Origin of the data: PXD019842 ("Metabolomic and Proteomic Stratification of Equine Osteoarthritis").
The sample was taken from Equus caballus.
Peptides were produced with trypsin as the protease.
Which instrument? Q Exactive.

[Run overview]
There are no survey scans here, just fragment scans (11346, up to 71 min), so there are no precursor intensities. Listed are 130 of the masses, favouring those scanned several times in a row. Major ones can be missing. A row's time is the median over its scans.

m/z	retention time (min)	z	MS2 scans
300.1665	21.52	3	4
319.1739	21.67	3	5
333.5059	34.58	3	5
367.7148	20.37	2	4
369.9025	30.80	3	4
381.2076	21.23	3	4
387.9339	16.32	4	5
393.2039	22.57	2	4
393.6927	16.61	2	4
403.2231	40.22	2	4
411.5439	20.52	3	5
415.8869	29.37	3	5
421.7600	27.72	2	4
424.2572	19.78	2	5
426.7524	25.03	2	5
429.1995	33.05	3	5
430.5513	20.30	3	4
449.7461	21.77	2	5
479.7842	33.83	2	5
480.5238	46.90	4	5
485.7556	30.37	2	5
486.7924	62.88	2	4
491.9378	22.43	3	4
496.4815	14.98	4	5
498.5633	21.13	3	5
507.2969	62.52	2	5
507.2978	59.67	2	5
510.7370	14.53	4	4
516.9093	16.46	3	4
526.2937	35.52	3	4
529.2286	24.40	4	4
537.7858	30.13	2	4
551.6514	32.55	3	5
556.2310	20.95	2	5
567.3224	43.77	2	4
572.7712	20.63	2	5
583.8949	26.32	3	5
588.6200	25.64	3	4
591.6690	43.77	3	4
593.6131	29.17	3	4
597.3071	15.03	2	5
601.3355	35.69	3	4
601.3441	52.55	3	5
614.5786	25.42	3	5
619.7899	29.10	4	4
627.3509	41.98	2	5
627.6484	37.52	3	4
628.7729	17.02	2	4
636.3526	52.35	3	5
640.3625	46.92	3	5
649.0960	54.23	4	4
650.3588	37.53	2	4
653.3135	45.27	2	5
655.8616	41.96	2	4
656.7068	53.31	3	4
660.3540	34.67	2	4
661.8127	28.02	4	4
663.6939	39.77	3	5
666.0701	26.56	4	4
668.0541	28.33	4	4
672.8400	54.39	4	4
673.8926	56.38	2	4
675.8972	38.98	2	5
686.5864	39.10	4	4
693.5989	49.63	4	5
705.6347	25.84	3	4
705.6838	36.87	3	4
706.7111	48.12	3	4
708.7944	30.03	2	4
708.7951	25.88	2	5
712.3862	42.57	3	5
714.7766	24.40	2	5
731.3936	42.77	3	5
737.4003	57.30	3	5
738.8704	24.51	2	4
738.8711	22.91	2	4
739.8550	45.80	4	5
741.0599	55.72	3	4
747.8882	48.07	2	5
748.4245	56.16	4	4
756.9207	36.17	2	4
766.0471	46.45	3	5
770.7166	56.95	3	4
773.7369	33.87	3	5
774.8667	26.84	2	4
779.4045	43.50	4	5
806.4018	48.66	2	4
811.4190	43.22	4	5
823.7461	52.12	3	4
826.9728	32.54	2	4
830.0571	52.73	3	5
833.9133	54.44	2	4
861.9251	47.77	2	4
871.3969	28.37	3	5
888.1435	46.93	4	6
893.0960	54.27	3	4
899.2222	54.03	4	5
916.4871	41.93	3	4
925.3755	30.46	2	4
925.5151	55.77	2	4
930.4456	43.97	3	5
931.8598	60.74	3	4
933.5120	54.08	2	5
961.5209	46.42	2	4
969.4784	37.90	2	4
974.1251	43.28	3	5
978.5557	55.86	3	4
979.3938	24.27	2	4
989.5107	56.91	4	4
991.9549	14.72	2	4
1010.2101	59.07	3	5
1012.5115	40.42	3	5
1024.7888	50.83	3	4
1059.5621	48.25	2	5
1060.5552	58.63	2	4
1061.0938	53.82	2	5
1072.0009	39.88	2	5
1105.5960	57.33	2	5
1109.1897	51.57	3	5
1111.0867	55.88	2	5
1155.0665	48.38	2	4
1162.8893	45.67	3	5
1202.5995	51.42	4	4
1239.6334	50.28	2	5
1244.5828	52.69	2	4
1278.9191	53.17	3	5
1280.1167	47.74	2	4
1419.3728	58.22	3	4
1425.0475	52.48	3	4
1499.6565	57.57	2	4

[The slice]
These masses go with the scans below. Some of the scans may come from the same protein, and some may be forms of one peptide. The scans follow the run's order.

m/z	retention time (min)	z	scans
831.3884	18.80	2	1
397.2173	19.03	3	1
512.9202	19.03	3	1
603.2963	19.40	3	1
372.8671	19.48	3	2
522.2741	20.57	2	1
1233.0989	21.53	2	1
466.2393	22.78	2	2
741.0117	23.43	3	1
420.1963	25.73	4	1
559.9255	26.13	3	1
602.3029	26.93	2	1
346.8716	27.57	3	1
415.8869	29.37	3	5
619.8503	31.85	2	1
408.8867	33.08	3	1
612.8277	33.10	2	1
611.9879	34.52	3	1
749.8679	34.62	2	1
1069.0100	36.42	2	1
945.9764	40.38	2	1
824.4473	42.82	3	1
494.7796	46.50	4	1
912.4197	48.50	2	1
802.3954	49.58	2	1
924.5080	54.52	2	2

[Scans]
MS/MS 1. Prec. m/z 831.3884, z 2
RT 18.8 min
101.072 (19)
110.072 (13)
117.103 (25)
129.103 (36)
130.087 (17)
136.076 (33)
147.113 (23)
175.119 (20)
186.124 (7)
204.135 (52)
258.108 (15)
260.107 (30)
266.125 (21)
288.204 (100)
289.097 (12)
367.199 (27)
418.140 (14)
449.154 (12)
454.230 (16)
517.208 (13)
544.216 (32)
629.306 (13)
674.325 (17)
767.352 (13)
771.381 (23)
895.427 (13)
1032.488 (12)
Best candidate: VC[Carbamidomethyl]QELHNQQASYGK, near certain, 99%
Fragment ions: 101.072 immonium Q, 110.072 immonium H, 129.103 y1-H2O, 130.087 y1-NH3, 136.076 immonium Y, 147.113 y1, 186.124 y2-H2O, 204.135 y2, 258.108 internal QE, 260.107 b2, 289.097 internal C[Carbamidomethyl]Q, 367.199 y3, 418.140 internal C[Carbamidomethyl]QE, 454.230 y4, 517.208 b4, 767.352 b6, 895.427 y8, 1032.488 y9

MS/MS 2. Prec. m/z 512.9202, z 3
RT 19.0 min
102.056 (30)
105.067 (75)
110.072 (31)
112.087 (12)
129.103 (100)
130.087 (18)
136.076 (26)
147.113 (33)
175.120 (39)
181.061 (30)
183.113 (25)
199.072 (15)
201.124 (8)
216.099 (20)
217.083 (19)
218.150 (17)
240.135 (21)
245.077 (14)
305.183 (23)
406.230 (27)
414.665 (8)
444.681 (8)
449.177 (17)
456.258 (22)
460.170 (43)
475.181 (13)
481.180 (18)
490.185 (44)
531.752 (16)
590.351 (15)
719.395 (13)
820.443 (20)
Best candidate: SQDEEKTEALTSAK, near certain, 99%
Fragment ions: 102.056 immonium E, 129.103 y1-H2O, 130.087 y1-NH3, 147.113 y1, 199.072 b2-NH3, 201.124 y2-NH3, 216.099 b2, 218.150 y2, 305.183 y3, 406.230 y4, 460.170 b4, 590.351 y6, 719.395 y7, 820.443 y8

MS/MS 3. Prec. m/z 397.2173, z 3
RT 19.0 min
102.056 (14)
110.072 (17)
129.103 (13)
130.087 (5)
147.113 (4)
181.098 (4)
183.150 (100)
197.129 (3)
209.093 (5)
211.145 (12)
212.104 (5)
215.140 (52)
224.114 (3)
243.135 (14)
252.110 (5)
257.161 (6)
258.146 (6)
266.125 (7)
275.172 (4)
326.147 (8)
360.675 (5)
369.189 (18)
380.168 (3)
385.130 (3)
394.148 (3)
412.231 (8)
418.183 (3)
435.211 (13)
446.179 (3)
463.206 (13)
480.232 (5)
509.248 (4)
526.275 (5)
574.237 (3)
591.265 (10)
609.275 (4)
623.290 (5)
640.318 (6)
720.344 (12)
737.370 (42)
Best candidate: IEPIPNNHQK, near certain, 99%
Fragment ions: 102.056 immonium E, 110.072 immonium H, 129.103 y1-H2O, 130.087 y1-NH3, 147.113 y1, 183.150 internal PI-CO, 211.145 internal PI, 212.104 internal PN, 215.140 a2, 224.114 internal NH-CO, 243.135 b2, 252.110 internal NH, 257.161 y2-H2O, 258.146 y2-NH3, 266.125 internal HQ, 275.172 y2, 326.147 internal PNN, 360.675 y6-NH3^2, 369.189 y6^2, 380.168 internal NHQ, 412.231 y3, 463.206 internal PNNH, 509.248 y4-NH3, 526.275 y4, 591.265 internal PNNHQ, 623.290 y5-NH3, 640.318 y5, 720.344 y6-NH3, 737.370 y6

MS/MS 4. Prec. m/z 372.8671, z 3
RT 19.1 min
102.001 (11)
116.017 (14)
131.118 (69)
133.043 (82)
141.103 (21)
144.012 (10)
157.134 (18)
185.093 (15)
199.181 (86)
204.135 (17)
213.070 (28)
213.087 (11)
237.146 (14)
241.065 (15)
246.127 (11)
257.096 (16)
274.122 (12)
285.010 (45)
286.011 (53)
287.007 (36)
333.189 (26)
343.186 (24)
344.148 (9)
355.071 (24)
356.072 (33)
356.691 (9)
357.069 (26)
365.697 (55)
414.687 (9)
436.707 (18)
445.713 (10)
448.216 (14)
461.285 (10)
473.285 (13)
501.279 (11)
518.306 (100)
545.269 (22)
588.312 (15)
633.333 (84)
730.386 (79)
Best candidate: no reliable match

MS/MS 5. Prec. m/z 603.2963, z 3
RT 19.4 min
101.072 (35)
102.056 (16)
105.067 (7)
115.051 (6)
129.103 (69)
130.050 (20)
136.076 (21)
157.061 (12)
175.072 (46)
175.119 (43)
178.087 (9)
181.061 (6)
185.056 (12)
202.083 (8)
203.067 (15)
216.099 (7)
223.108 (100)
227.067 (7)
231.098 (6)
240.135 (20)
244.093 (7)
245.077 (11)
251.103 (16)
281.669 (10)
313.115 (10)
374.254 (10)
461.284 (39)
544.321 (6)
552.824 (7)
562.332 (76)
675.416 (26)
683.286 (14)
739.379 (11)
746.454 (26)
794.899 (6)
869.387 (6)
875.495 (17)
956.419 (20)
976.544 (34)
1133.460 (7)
Best candidate: DSQDEEKTEALTSAKR, near certain, 99%
Fragment ions: 101.072 immonium Q, 102.056 immonium E, 175.072 a2, 175.119 y1, 185.056 b2-H2O, 203.067 b2, 216.099 internal SQ, 227.067 internal DE-H2O, 231.098 internal TE, 244.093 internal QD, 245.077 internal DE, 281.669 y5^2, 313.115 b3-H2O, 374.254 y3, 461.284 y4, 544.321 y5-H2O, 552.824 y10^2, 562.332 y5, 675.416 y6, 739.379 y13^2, 746.454 y7, 794.899 y14-NH3^2, 875.495 y8, 976.544 y9, 1133.460 b10

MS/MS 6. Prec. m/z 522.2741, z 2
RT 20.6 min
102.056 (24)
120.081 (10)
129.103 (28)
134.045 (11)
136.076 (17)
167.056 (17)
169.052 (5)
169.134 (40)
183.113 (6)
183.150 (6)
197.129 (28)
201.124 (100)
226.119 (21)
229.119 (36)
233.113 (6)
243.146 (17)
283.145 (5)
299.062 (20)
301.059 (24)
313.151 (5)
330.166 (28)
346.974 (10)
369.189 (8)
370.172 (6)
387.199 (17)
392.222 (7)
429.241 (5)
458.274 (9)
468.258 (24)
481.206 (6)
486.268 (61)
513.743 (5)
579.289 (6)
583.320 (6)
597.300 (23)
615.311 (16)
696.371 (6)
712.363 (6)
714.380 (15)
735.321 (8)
Best candidate: VEGSNKVPVD, near certain, 99%
Fragment ions: 102.056 immonium E, 134.045 y1, 201.124 a2, 229.119 b2, 233.113 y2, 330.166 y3, 387.199 internal GSNK, 597.300 b6-H2O, 615.311 b6, 696.371 b7-H2O, 714.380 b7

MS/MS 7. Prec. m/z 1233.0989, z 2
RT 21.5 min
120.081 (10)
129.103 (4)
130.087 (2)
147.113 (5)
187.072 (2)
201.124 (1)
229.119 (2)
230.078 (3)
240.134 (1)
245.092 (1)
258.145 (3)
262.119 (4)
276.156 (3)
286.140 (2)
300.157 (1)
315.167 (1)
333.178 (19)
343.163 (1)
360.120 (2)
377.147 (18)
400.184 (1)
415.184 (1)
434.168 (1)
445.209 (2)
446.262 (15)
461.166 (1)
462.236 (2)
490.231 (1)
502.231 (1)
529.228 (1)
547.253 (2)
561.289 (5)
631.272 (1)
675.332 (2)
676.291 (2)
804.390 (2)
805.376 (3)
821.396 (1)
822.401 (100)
Best candidate: no confident match

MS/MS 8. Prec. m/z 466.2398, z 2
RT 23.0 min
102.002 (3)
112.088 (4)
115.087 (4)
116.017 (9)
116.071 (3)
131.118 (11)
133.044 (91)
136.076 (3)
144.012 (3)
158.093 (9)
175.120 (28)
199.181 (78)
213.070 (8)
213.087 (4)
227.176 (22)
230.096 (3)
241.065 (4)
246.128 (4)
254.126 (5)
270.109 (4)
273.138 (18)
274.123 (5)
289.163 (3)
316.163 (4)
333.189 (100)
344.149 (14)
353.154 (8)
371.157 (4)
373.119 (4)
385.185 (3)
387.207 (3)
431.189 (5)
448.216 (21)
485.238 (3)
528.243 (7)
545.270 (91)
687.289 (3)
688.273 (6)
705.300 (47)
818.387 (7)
Best candidate: LLC[Carbamidomethyl]PDGTR, near certain, 99%
Fragment ions: 112.088 immonium R-NH3, 133.044 immonium C(cam), 158.093 y1-NH3, 175.120 y1, 199.181 a2, 213.087 internal PD, 227.176 b2, 246.128 internal LC[Carbamidomethyl]-CO, 270.109 internal PDG, 273.138 y5^2, 274.123 internal LC[Carbamidomethyl], 316.163 y3-NH3, 333.189 y3, 344.149 y6-H2O^2, 353.154 y6^2, 371.157 internal PDGT, 373.119 internal C[Carbamidomethyl]PD, 387.207 b3, 431.189 y4-NH3, 448.216 y4, 528.243 y5-NH3, 545.270 y5, 687.289 y6-H2O, 688.273 y6-NH3, 705.300 y6, 818.387 y7

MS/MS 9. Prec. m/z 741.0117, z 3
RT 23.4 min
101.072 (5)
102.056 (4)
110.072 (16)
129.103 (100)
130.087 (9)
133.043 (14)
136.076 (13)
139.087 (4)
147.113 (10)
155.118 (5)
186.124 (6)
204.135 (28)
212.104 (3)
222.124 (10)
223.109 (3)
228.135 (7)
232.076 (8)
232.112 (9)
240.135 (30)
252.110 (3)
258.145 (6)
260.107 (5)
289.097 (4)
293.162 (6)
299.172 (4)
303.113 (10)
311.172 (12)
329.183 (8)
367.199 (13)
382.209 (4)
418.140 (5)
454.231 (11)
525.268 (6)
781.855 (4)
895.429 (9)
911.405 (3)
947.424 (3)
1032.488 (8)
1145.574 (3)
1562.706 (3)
Compared with scan 1, this peptide measures about 559.25 Da heavier. Recurring here: that scan's y1, y2, y3, y4, y8 and y9.
Best candidate: EKAAC[Carbamidomethyl]VC[Carbamidomethyl]QELHNQQASYGK, near certain, 99%
Fragment ions: 101.072 immonium Q, 102.056 a1, 110.072 immonium H, 129.103 y1-H2O, 130.087 y1-NH3, 133.043 immonium C(cam), 136.076 immonium Y, 147.113 y1, 186.124 y2-H2O, 204.135 y2, 232.076 internal AC[Carbamidomethyl], 232.112 internal C[Carbamidomethyl]V-CO, 240.135 b2-H2O, 252.110 internal HN, 258.145 b2, 260.107 internal C[Carbamidomethyl]V, 289.097 internal C[Carbamidomethyl]Q, 303.113 internal AAC[Carbamidomethyl], 311.172 b3-H2O, 329.183 b3, 367.199 y3, 382.209 b4-H2O, 418.140 internal C[Carbamidomethyl]QE, 454.231 y4, 525.268 y5, 781.855 y13^2, 895.429 y8, 911.405 y15^2, 1032.488 y9, 1145.574 y10, 1562.706 y13

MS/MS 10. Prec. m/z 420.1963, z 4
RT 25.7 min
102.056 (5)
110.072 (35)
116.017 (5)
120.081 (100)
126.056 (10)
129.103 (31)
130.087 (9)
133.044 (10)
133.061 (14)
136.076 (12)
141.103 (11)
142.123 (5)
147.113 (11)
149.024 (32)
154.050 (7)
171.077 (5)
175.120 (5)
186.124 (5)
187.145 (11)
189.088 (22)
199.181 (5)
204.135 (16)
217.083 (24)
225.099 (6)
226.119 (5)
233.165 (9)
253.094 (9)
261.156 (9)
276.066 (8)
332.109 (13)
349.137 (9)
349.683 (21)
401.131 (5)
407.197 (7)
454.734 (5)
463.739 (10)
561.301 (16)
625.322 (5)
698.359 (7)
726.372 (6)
Best candidate: SEDC[Carbamidomethyl]FILDHGK[Carbamidomethyl]DGK, toss-up, 50% / SEDC[Carbamidomethyl]FILDHGKD[Carbamidomethyl]GK, long shot, 25%
The site of the modification is ambiguous.
Fragment ions for the leading candidate: 102.056 immonium E, 110.072 immonium H, 120.081 immonium F, 129.103 y1-H2O, 130.087 y1-NH3, 133.044 immonium C(cam), 147.113 y1, 186.124 y2-H2O, 189.088 a2, 204.135 y2, 217.083 b2, 225.099 internal DH-CO, 253.094 internal DH, 276.066 internal DC[Carbamidomethyl], 332.109 b3, 349.683 y6^2, 407.197 y7^2, 454.734 y8-H2O^2, 463.739 y8^2, 561.301 y5, 698.359 y6

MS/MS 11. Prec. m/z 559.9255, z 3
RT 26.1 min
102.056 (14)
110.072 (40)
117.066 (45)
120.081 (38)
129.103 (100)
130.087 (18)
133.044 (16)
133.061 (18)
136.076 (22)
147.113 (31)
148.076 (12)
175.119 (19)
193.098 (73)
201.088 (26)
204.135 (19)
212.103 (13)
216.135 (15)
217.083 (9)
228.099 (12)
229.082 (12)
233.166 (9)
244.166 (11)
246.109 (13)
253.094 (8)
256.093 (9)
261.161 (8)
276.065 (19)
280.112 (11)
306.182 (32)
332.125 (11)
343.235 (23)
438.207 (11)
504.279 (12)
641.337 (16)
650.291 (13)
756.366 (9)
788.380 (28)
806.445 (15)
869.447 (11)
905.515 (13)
Best candidate: [Carbamidomethyl]-SEDC[Carbamidomethyl]FILDHGKDGK, long shot, 30% / SED[Carbamidomethyl]C[Carbamidomethyl]FILDHGKDGK, long shot, 5%
The site of the modification is ambiguous.
Fragment ions for the leading candidate: 102.056 immonium E, 110.072 immonium H, 117.066 a1, 120.081 immonium F, 129.103 y1-H2O, 130.087 y1-NH3, 133.044 immonium C(cam), 147.113 y1, 204.135 y2, 246.109 a2, 256.093 b2-H2O, 504.279 y5, 641.337 y6, 756.366 y7, 869.447 y8

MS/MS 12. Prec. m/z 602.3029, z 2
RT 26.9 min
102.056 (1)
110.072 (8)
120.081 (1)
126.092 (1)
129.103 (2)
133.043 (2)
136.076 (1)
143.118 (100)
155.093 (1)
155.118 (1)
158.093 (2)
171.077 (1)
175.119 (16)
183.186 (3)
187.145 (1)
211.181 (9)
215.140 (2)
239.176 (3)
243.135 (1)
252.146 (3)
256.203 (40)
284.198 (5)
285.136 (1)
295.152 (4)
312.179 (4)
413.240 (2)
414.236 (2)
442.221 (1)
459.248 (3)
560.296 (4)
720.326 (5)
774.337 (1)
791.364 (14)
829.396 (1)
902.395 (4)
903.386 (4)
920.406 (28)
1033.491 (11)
Best candidate: [Carbamidomethyl]-LLEAC[Carbamidomethyl]TFHR, very likely, 90%
Fragment ions: 102.056 immonium E, 110.072 immonium H, 120.081 immonium F, 133.043 immonium C(cam), 143.118 a1, 158.093 y1-NH3, 175.119 y1, 215.140 internal LE-CO, 243.135 internal LE, 256.203 a2, 284.198 b2, 285.136 internal FH, 295.152 y2-NH3, 312.179 y2, 413.240 b3, 442.221 y3-NH3, 459.248 y3, 560.296 y4, 720.326 y5, 774.337 y6-NH3, 791.364 y6, 902.395 y7-H2O, 903.386 y7-NH3, 920.406 y7, 1033.491 y8

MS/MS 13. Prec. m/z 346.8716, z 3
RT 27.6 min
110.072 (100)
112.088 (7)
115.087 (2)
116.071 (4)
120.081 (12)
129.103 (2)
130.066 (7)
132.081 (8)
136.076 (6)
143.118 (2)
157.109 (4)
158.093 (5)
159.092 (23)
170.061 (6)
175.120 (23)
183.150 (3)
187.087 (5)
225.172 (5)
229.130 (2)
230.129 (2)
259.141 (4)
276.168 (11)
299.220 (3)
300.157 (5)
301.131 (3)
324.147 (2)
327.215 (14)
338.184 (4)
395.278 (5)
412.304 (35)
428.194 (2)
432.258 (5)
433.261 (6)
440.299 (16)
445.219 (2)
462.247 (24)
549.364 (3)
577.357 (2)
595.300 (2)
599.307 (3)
Best candidate: RIGLHWTR, near certain, 99%
Fragment ions: 110.072 immonium H, 112.088 immonium R-NH3, 157.109 y1-H2O, 158.093 y1-NH3, 159.092 immonium W, 175.120 y1, 259.141 y2-NH3, 276.168 y2, 299.220 a3, 300.157 y4^2, 324.147 internal HW, 327.215 b3, 412.304 a4, 440.299 b4, 445.219 y3-NH3, 462.247 y3, 549.364 a5, 577.357 b5, 599.307 y4

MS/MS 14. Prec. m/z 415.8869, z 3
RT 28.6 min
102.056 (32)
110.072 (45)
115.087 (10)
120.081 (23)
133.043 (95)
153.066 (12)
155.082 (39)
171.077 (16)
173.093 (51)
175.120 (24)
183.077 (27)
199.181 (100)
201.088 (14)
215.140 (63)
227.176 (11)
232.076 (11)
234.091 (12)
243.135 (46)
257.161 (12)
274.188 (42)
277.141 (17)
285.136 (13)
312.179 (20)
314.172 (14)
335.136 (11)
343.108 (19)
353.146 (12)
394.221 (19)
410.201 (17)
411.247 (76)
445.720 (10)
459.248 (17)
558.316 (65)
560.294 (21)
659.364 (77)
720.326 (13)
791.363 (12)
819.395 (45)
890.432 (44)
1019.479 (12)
Best candidate: LLEAC[Carbamidomethyl]TFHRV, near certain, 99%
Fragment ions: 102.056 immonium E, 110.072 immonium H, 120.081 immonium F, 133.043 immonium C(cam), 173.093 internal EA-CO, 183.077 internal EA-H2O, 199.181 a2, 201.088 internal EA, 215.140 internal LE-CO, 227.176 b2, 232.076 internal AC[Carbamidomethyl], 243.135 internal LE, 257.161 y2-NH3, 274.188 y2, 285.136 internal FH, 314.172 internal LEA, 394.221 y3-NH3, 410.201 y6^2, 411.247 y3, 445.720 y7^2, 558.316 y4, 659.364 y5, 819.395 y6, 890.432 y7, 1019.479 y8

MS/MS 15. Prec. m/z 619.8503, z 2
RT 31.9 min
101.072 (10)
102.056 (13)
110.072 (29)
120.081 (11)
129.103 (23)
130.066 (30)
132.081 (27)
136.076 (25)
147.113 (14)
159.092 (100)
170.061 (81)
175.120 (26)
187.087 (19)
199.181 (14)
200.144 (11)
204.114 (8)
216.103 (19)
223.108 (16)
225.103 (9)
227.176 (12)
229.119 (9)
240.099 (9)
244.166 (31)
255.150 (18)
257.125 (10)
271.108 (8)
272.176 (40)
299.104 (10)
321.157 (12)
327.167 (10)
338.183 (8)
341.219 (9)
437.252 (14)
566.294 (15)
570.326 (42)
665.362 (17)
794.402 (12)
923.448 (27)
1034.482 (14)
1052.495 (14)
Best candidate: WLQQIPGTAPK, likely, 65%
Fragment ions: 101.072 immonium Q, 129.103 y1-H2O, 147.113 y1, 159.092 immonium W, 244.166 y2, 272.176 a2, 327.167 internal PGTA, 570.326 y6

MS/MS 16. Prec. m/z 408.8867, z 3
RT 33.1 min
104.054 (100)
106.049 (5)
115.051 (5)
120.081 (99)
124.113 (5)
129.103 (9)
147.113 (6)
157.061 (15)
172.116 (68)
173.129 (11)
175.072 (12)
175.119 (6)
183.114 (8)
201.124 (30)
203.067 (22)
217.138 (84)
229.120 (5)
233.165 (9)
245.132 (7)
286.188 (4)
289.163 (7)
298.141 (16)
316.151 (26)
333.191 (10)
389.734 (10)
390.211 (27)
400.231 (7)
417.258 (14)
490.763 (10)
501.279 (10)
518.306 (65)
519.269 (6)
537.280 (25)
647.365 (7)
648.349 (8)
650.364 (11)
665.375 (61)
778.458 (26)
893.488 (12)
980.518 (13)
Best candidate: MLSDLFTNRK, near certain, 99%
Fragment ions: 104.054 immonium M, 120.081 immonium F, 129.103 y1-H2O, 147.113 y1, 173.129 internal LS-CO, 175.072 internal SD-CO, 183.114 internal LS-H2O, 201.124 internal LS, 203.067 internal SD, 217.138 a2, 229.120 internal DL, 245.132 b2, 286.188 y2-NH3, 298.141 internal LSD-H2O, 316.151 internal LSD, 333.191 y5^2, 389.734 y6^2, 400.231 y3-NH3, 417.258 y3, 490.763 y8^2, 501.279 y4-NH3, 518.306 y4, 519.269 internal FTNR, 647.365 y5-H2O, 648.349 y5-NH3, 665.375 y5, 778.458 y6, 893.488 y7, 980.518 y8

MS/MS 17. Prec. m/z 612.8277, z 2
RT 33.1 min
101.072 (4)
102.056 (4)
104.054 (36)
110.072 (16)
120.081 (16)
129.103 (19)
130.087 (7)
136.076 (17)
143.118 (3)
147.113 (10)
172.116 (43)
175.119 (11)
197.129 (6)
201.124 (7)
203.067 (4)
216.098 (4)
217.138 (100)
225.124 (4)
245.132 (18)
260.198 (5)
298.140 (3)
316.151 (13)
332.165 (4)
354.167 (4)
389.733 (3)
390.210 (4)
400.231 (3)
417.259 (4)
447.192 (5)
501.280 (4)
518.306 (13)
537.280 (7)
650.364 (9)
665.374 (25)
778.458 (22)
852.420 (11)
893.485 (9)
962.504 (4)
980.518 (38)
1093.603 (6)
Same neutral mass as scan 16, in a different charge state and at about the same time. Recurring here: that scan's y1, y3, y4, y5, y6, y6^2, y7 and y8.
Best candidate: MLSDLFTNRK, near certain, 99%
Fragment ions: 104.054 immonium M, 120.081 immonium F, 129.103 y1-H2O, 130.087 y1-NH3, 147.113 y1, 201.124 internal LS, 203.067 internal SD, 216.098 internal TN, 217.138 a2, 245.132 b2, 298.140 internal LSD-H2O, 316.151 internal LSD, 332.165 b3, 389.733 y6^2, 400.231 y3-NH3, 417.259 y3, 447.192 b4, 501.280 y4-NH3, 518.306 y4, 665.374 y5, 778.458 y6, 893.485 y7, 962.504 y8-H2O, 980.518 y8, 1093.603 y9

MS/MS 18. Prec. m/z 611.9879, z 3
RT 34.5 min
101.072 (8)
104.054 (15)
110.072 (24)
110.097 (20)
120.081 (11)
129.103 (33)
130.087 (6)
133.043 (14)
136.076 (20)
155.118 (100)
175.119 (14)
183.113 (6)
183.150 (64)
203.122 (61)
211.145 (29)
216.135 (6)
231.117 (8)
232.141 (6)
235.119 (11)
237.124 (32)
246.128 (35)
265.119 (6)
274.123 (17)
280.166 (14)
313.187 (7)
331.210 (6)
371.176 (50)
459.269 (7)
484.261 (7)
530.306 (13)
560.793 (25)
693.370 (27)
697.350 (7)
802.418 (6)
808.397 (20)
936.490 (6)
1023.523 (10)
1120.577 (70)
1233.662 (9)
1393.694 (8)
Best candidate: VMPIC[Carbamidomethyl]LPSKDYAQVGR, near certain, 99%
Fragment ions: 101.072 immonium Q, 104.054 immonium M, 133.043 immonium C(cam), 136.076 immonium Y, 175.119 y1, 183.150 internal PI-CO, 203.122 a2, 211.145 internal PI, 216.135 internal SK, 231.117 b2, 232.141 y2, 246.128 internal IC[Carbamidomethyl]-CO, 274.123 internal IC[Carbamidomethyl], 313.187 internal PSK, 331.210 y3, 371.176 internal PIC[Carbamidomethyl], 459.269 y4, 484.261 internal PIC[Carbamidomethyl]L, 530.306 y5, 560.793 y10^2, 693.370 y6, 697.350 y12^2, 802.418 y14^2, 808.397 y7, 936.490 y8, 1023.523 y9, 1120.577 y10, 1233.662 y11, 1393.694 y12

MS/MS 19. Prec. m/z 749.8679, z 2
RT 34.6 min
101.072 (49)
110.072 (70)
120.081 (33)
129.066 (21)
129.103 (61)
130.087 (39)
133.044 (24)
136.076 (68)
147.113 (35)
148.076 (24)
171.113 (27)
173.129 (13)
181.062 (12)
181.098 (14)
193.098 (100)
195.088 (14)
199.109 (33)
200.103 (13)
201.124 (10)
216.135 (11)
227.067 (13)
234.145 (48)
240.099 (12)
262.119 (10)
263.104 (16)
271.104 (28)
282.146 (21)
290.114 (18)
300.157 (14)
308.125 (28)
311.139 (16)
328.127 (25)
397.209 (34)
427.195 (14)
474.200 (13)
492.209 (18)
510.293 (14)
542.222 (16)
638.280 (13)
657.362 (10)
Best candidate: TPTVTC[Carbamidomethyl]VVVDVGHD, very likely, 85%
Fragment ions: 110.072 immonium H, 133.044 immonium C(cam), 171.113 a2, 181.098 b2-H2O, 199.109 b2, 271.104 y2, 282.146 b3-H2O, 300.157 b3, 328.127 y3, 427.195 y4, 542.222 y5

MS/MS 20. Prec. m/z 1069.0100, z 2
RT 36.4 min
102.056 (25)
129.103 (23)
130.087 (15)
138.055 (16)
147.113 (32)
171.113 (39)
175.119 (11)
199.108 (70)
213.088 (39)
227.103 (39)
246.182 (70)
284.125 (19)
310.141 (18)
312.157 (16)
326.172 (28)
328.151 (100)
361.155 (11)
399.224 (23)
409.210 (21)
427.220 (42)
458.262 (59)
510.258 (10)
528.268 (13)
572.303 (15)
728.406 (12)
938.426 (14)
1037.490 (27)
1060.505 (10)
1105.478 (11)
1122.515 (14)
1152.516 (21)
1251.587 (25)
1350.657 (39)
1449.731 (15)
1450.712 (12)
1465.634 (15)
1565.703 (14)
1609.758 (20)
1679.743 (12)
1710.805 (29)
Best candidate: TPEVTC[Carbamidomethyl]VVVDVSQENPDVK + a sodium ion in place of a proton (+21.982 Da) (site open), very likely, 90%
Fragment ions: 102.056 immonium E, 129.103 y1-H2O, 130.087 y1-NH3, 147.113 y1, 171.113 a2, 199.108 b2, 213.088 internal PD, 227.103 internal PE, 246.182 y2, 310.141 b3-H2O, 312.157 internal PDV, 326.172 internal PEV, 328.151 b3, 361.155 internal VTC[Carbamidomethyl], 399.224 a4, 409.210 b4-H2O, 427.220 b4, 458.262 y4, 510.258 b5-H2O, 528.268 b5, 572.303 y5, 938.426 y8, 1037.490 y9, 1060.505 precursor-NH3^2, 1152.516 y10, 1251.587 y11, 1350.657 y12, 1449.731 y13, 1609.758 y14, 1710.805 y15

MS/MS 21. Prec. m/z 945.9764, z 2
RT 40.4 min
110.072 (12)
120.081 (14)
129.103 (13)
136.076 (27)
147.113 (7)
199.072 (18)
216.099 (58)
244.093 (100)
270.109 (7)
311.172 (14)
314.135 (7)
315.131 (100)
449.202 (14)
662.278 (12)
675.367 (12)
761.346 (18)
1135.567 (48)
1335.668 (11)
Best candidate: GGEALQSLPTDFSNVVEK, very likely, 90%
Fragment ions: 120.081 immonium F, 129.103 y1-H2O, 147.113 y1, 216.099 a3, 244.093 b3, 314.135 internal PTD, 315.131 b4, 662.278 internal PTDFSN, 675.367 y6, 1135.567 y10

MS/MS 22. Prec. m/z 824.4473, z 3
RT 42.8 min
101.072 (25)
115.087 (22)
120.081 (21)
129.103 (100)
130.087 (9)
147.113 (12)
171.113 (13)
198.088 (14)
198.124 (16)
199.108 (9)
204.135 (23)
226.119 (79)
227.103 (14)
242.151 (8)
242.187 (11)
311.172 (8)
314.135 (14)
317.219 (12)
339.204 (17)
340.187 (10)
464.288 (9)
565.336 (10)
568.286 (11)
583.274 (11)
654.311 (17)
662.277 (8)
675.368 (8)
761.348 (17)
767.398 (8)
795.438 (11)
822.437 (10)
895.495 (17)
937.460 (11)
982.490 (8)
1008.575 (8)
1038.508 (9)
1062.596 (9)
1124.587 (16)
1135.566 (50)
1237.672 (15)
Against scan 21, this peptide measures about 580.38 Da heavier. Shared peaks include scan 21's y1, y6 and y10. Shifted by that mass: scan 21's b4 to 895.495 (b9 here).
Best candidate: LKPELGGEALQSLPTDFSNVVEK, very likely, 90%
Fragment ions: 101.072 immonium Q, 120.081 immonium F, 129.103 y1-H2O, 130.087 y1-NH3, 147.113 y1, 242.187 b2, 314.135 internal PTD, 339.204 b7-H2O^2, 340.187 internal PEL, 568.286 y10^2, 583.274 internal PELGGE, 662.277 internal PTDFSN, 675.368 y6, 822.437 y7, 895.495 b9, 937.460 y8, 1008.575 b10, 1038.508 y9, 1135.566 y10
Probably co-isolated: IAPQLSTEELTFLGK/2 at m/z 823.96, with 204.135 y2, 317.219 y3, 464.288 y4, 565.336 y5, 1124.587 y10, 1237.672 y11

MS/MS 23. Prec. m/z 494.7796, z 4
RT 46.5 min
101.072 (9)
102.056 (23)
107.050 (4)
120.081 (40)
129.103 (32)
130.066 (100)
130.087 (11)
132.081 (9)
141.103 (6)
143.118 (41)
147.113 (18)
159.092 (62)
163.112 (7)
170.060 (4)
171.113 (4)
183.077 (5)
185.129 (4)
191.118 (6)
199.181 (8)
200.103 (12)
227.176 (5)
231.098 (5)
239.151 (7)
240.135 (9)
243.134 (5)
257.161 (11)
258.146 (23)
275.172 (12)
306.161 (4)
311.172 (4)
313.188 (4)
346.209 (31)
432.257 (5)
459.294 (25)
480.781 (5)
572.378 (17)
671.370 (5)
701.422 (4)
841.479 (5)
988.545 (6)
Best candidate: [Carbamidomethyl]-LKDKEVAFWTELLAQK, likely, 80%
Fragment ions: 101.072 immonium Q, 102.056 immonium E, 120.081 immonium F, 129.103 y1-H2O, 130.087 y1-NH3, 141.103 b2-H2O^2, 143.118 a1, 147.113 y1, 159.092 immonium W, 171.113 b1, 185.129 internal LA, 199.181 internal LL-CO, 200.103 internal AQ, 227.176 internal LL, 231.098 internal TE, 243.134 internal EL, 257.161 y2-H2O, 258.146 y2-NH3, 275.172 y2, 313.188 internal LAQ, 346.209 y3, 459.294 y4, 572.378 y5, 671.370 b5, 701.422 y6, 841.479 b7, 988.545 b8

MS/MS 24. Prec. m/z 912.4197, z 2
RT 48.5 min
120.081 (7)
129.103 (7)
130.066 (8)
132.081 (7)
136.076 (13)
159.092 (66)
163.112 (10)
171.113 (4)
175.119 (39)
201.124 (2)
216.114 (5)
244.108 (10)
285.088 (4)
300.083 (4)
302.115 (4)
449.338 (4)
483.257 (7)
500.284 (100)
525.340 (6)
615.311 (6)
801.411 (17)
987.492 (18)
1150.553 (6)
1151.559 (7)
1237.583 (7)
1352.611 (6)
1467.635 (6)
Best candidate: LGWDDSYWSVDPLDR, near certain, 99%
Fragment ions: 136.076 immonium Y, 159.092 immonium W, 171.113 b2, 175.119 y1, 216.114 internal GW-CO, 244.108 internal GW, 302.115 internal WD, 483.257 y4-NH3, 500.284 y4, 615.311 y5, 801.411 y7, 987.492 y8, 1150.553 y9, 1151.559 y9 isotope, 1237.583 y10, 1352.611 y11, 1467.635 y12

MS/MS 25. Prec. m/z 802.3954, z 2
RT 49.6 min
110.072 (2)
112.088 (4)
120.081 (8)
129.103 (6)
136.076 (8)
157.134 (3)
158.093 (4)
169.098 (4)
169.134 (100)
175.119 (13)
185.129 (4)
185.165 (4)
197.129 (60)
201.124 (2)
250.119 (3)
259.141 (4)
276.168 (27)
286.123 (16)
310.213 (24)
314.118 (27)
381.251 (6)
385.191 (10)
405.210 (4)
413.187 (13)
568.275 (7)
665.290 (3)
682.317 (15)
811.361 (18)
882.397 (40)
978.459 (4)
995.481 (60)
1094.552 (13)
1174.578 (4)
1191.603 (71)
Best candidate: unknown

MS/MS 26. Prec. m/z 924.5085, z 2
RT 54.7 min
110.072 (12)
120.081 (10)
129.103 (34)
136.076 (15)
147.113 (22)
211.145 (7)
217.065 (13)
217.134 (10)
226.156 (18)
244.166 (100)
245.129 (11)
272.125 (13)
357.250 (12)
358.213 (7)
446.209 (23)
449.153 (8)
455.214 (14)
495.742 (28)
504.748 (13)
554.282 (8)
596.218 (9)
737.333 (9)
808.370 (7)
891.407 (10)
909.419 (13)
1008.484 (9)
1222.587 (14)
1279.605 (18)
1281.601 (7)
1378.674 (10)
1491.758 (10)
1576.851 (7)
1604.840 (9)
Best candidate: M[Oxidation]S[Dehydrated]YPFLATVVDGVLLPK, likely, 80%
Fragment ions: 120.081 immonium F, 129.103 y1-H2O, 136.076 immonium Y, 147.113 y1, 211.145 internal LP, 217.065 b2, 217.134 internal PF-CO, 226.156 y2-H2O, 244.166 y2, 245.129 internal PF, 272.125 internal VDG, 357.250 y3, 358.213 internal PFL, 737.333 b6, 808.370 b7, 891.407 b8-H2O, 909.419 b8, 1008.484 b9, 1222.587 b11, 1279.605 b12, 1378.674 b13, 1491.758 b14, 1576.851 a15, 1604.840 b15

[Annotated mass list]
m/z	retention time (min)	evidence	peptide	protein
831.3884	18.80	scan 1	VC[Carbamidomethyl]QELHNQQASYGK	TF
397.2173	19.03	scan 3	IEPIPNNHQK	IGHM
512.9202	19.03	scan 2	SQDEEKTEALTSAK	GSN
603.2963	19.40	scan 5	DSQDEEKTEALTSAKR	GSN
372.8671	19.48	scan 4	unlabelled	-
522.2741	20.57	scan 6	VEGSNKVPVD	GSN
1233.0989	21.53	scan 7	unlabelled	-
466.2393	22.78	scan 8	LLC[Carbamidomethyl]PDGTR	TF
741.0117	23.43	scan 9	EKAAC[Carbamidomethyl]VC[Carbamidomethyl]QELHNQQASYGK	TF
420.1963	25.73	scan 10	SEDC[Carbamidomethyl]FILDHGK[Carbamidomethyl]DGK (only a guess)	GSN, if the peptide is right
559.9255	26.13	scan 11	[Carbamidomethyl]-SEDC[Carbamidomethyl]FILDHGKDGK (only a guess)	GSN, if the peptide is right
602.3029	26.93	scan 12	[Carbamidomethyl]-LLEAC[Carbamidomethyl]TFHR	TF
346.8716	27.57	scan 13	RIGLHWTR	AZGP1
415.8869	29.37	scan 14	LLEAC[Carbamidomethyl]TFHRV	TF
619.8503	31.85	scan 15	WLQQIPGTAPK (uncertain)	a variant or close relative of IGL, if the peptide is right
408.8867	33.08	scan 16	MLSDLFTNRK	Carboxylic ester hydrolase (A0A9L0SFT5)
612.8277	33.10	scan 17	MLSDLFTNRK	Carboxylic ester hydrolase (A0A9L0SFT5)
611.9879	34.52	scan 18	VMPIC[Carbamidomethyl]LPSKDYAQVGR	Haptoglobin (F6XWM5)
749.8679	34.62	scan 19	TPTVTC[Carbamidomethyl]VVVDVGHD	IGHM
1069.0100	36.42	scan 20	TPEVTC[Carbamidomethyl]VVVDVSQENPDVK and a sodium ion in place of a proton (+21.982 Da), position not fixed by the fragments	IGHM
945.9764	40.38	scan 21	GGEALQSLPTDFSNVVEK	AFM
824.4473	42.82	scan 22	LKPELGGEALQSLPTDFSNVVEK	AFM
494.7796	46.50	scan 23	[Carbamidomethyl]-LKDKEVAFWTELLAQK (uncertain)	Carboxylic ester hydrolase (A0A9L0SFT5), if the peptide is right
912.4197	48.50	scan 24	LGWDDSYWSVDPLDR	GSN
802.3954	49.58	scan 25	unlabelled	-
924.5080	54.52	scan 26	M[Oxidation]S[Dehydrated]YPFLATVVDGVLLPK (uncertain)	Carboxylic ester hydrolase (A0A9L0SFT5), if the peptide is right

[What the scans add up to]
- Scans 1, 8, 9, 12 and 14: 5 peptides of Serotransferrin (TF, P27425). These scans cover residues 588-595, 619-637 and 697-706 of its 706 residues.
- Scans 2, 5, 6 and 24: 4 peptides of Gelsolin (GSN, Q28372). These scans cover residues 401-410, 663-678 and 710-724 of its 731 residues. Scans 10 and 11 may belong here too.
- Scans 3 and 20: 2 peptides of Immunoglobulin heavy constant mu (IGHM, A0A3Q2I9S7). These scans cover residues 126-135 and 172-190 of its 453 residues.
- Scans 21 and 22: 2 peptides of Afamin (AFM, F7B3I5). These scans cover residues 557-579 of its 604 residues.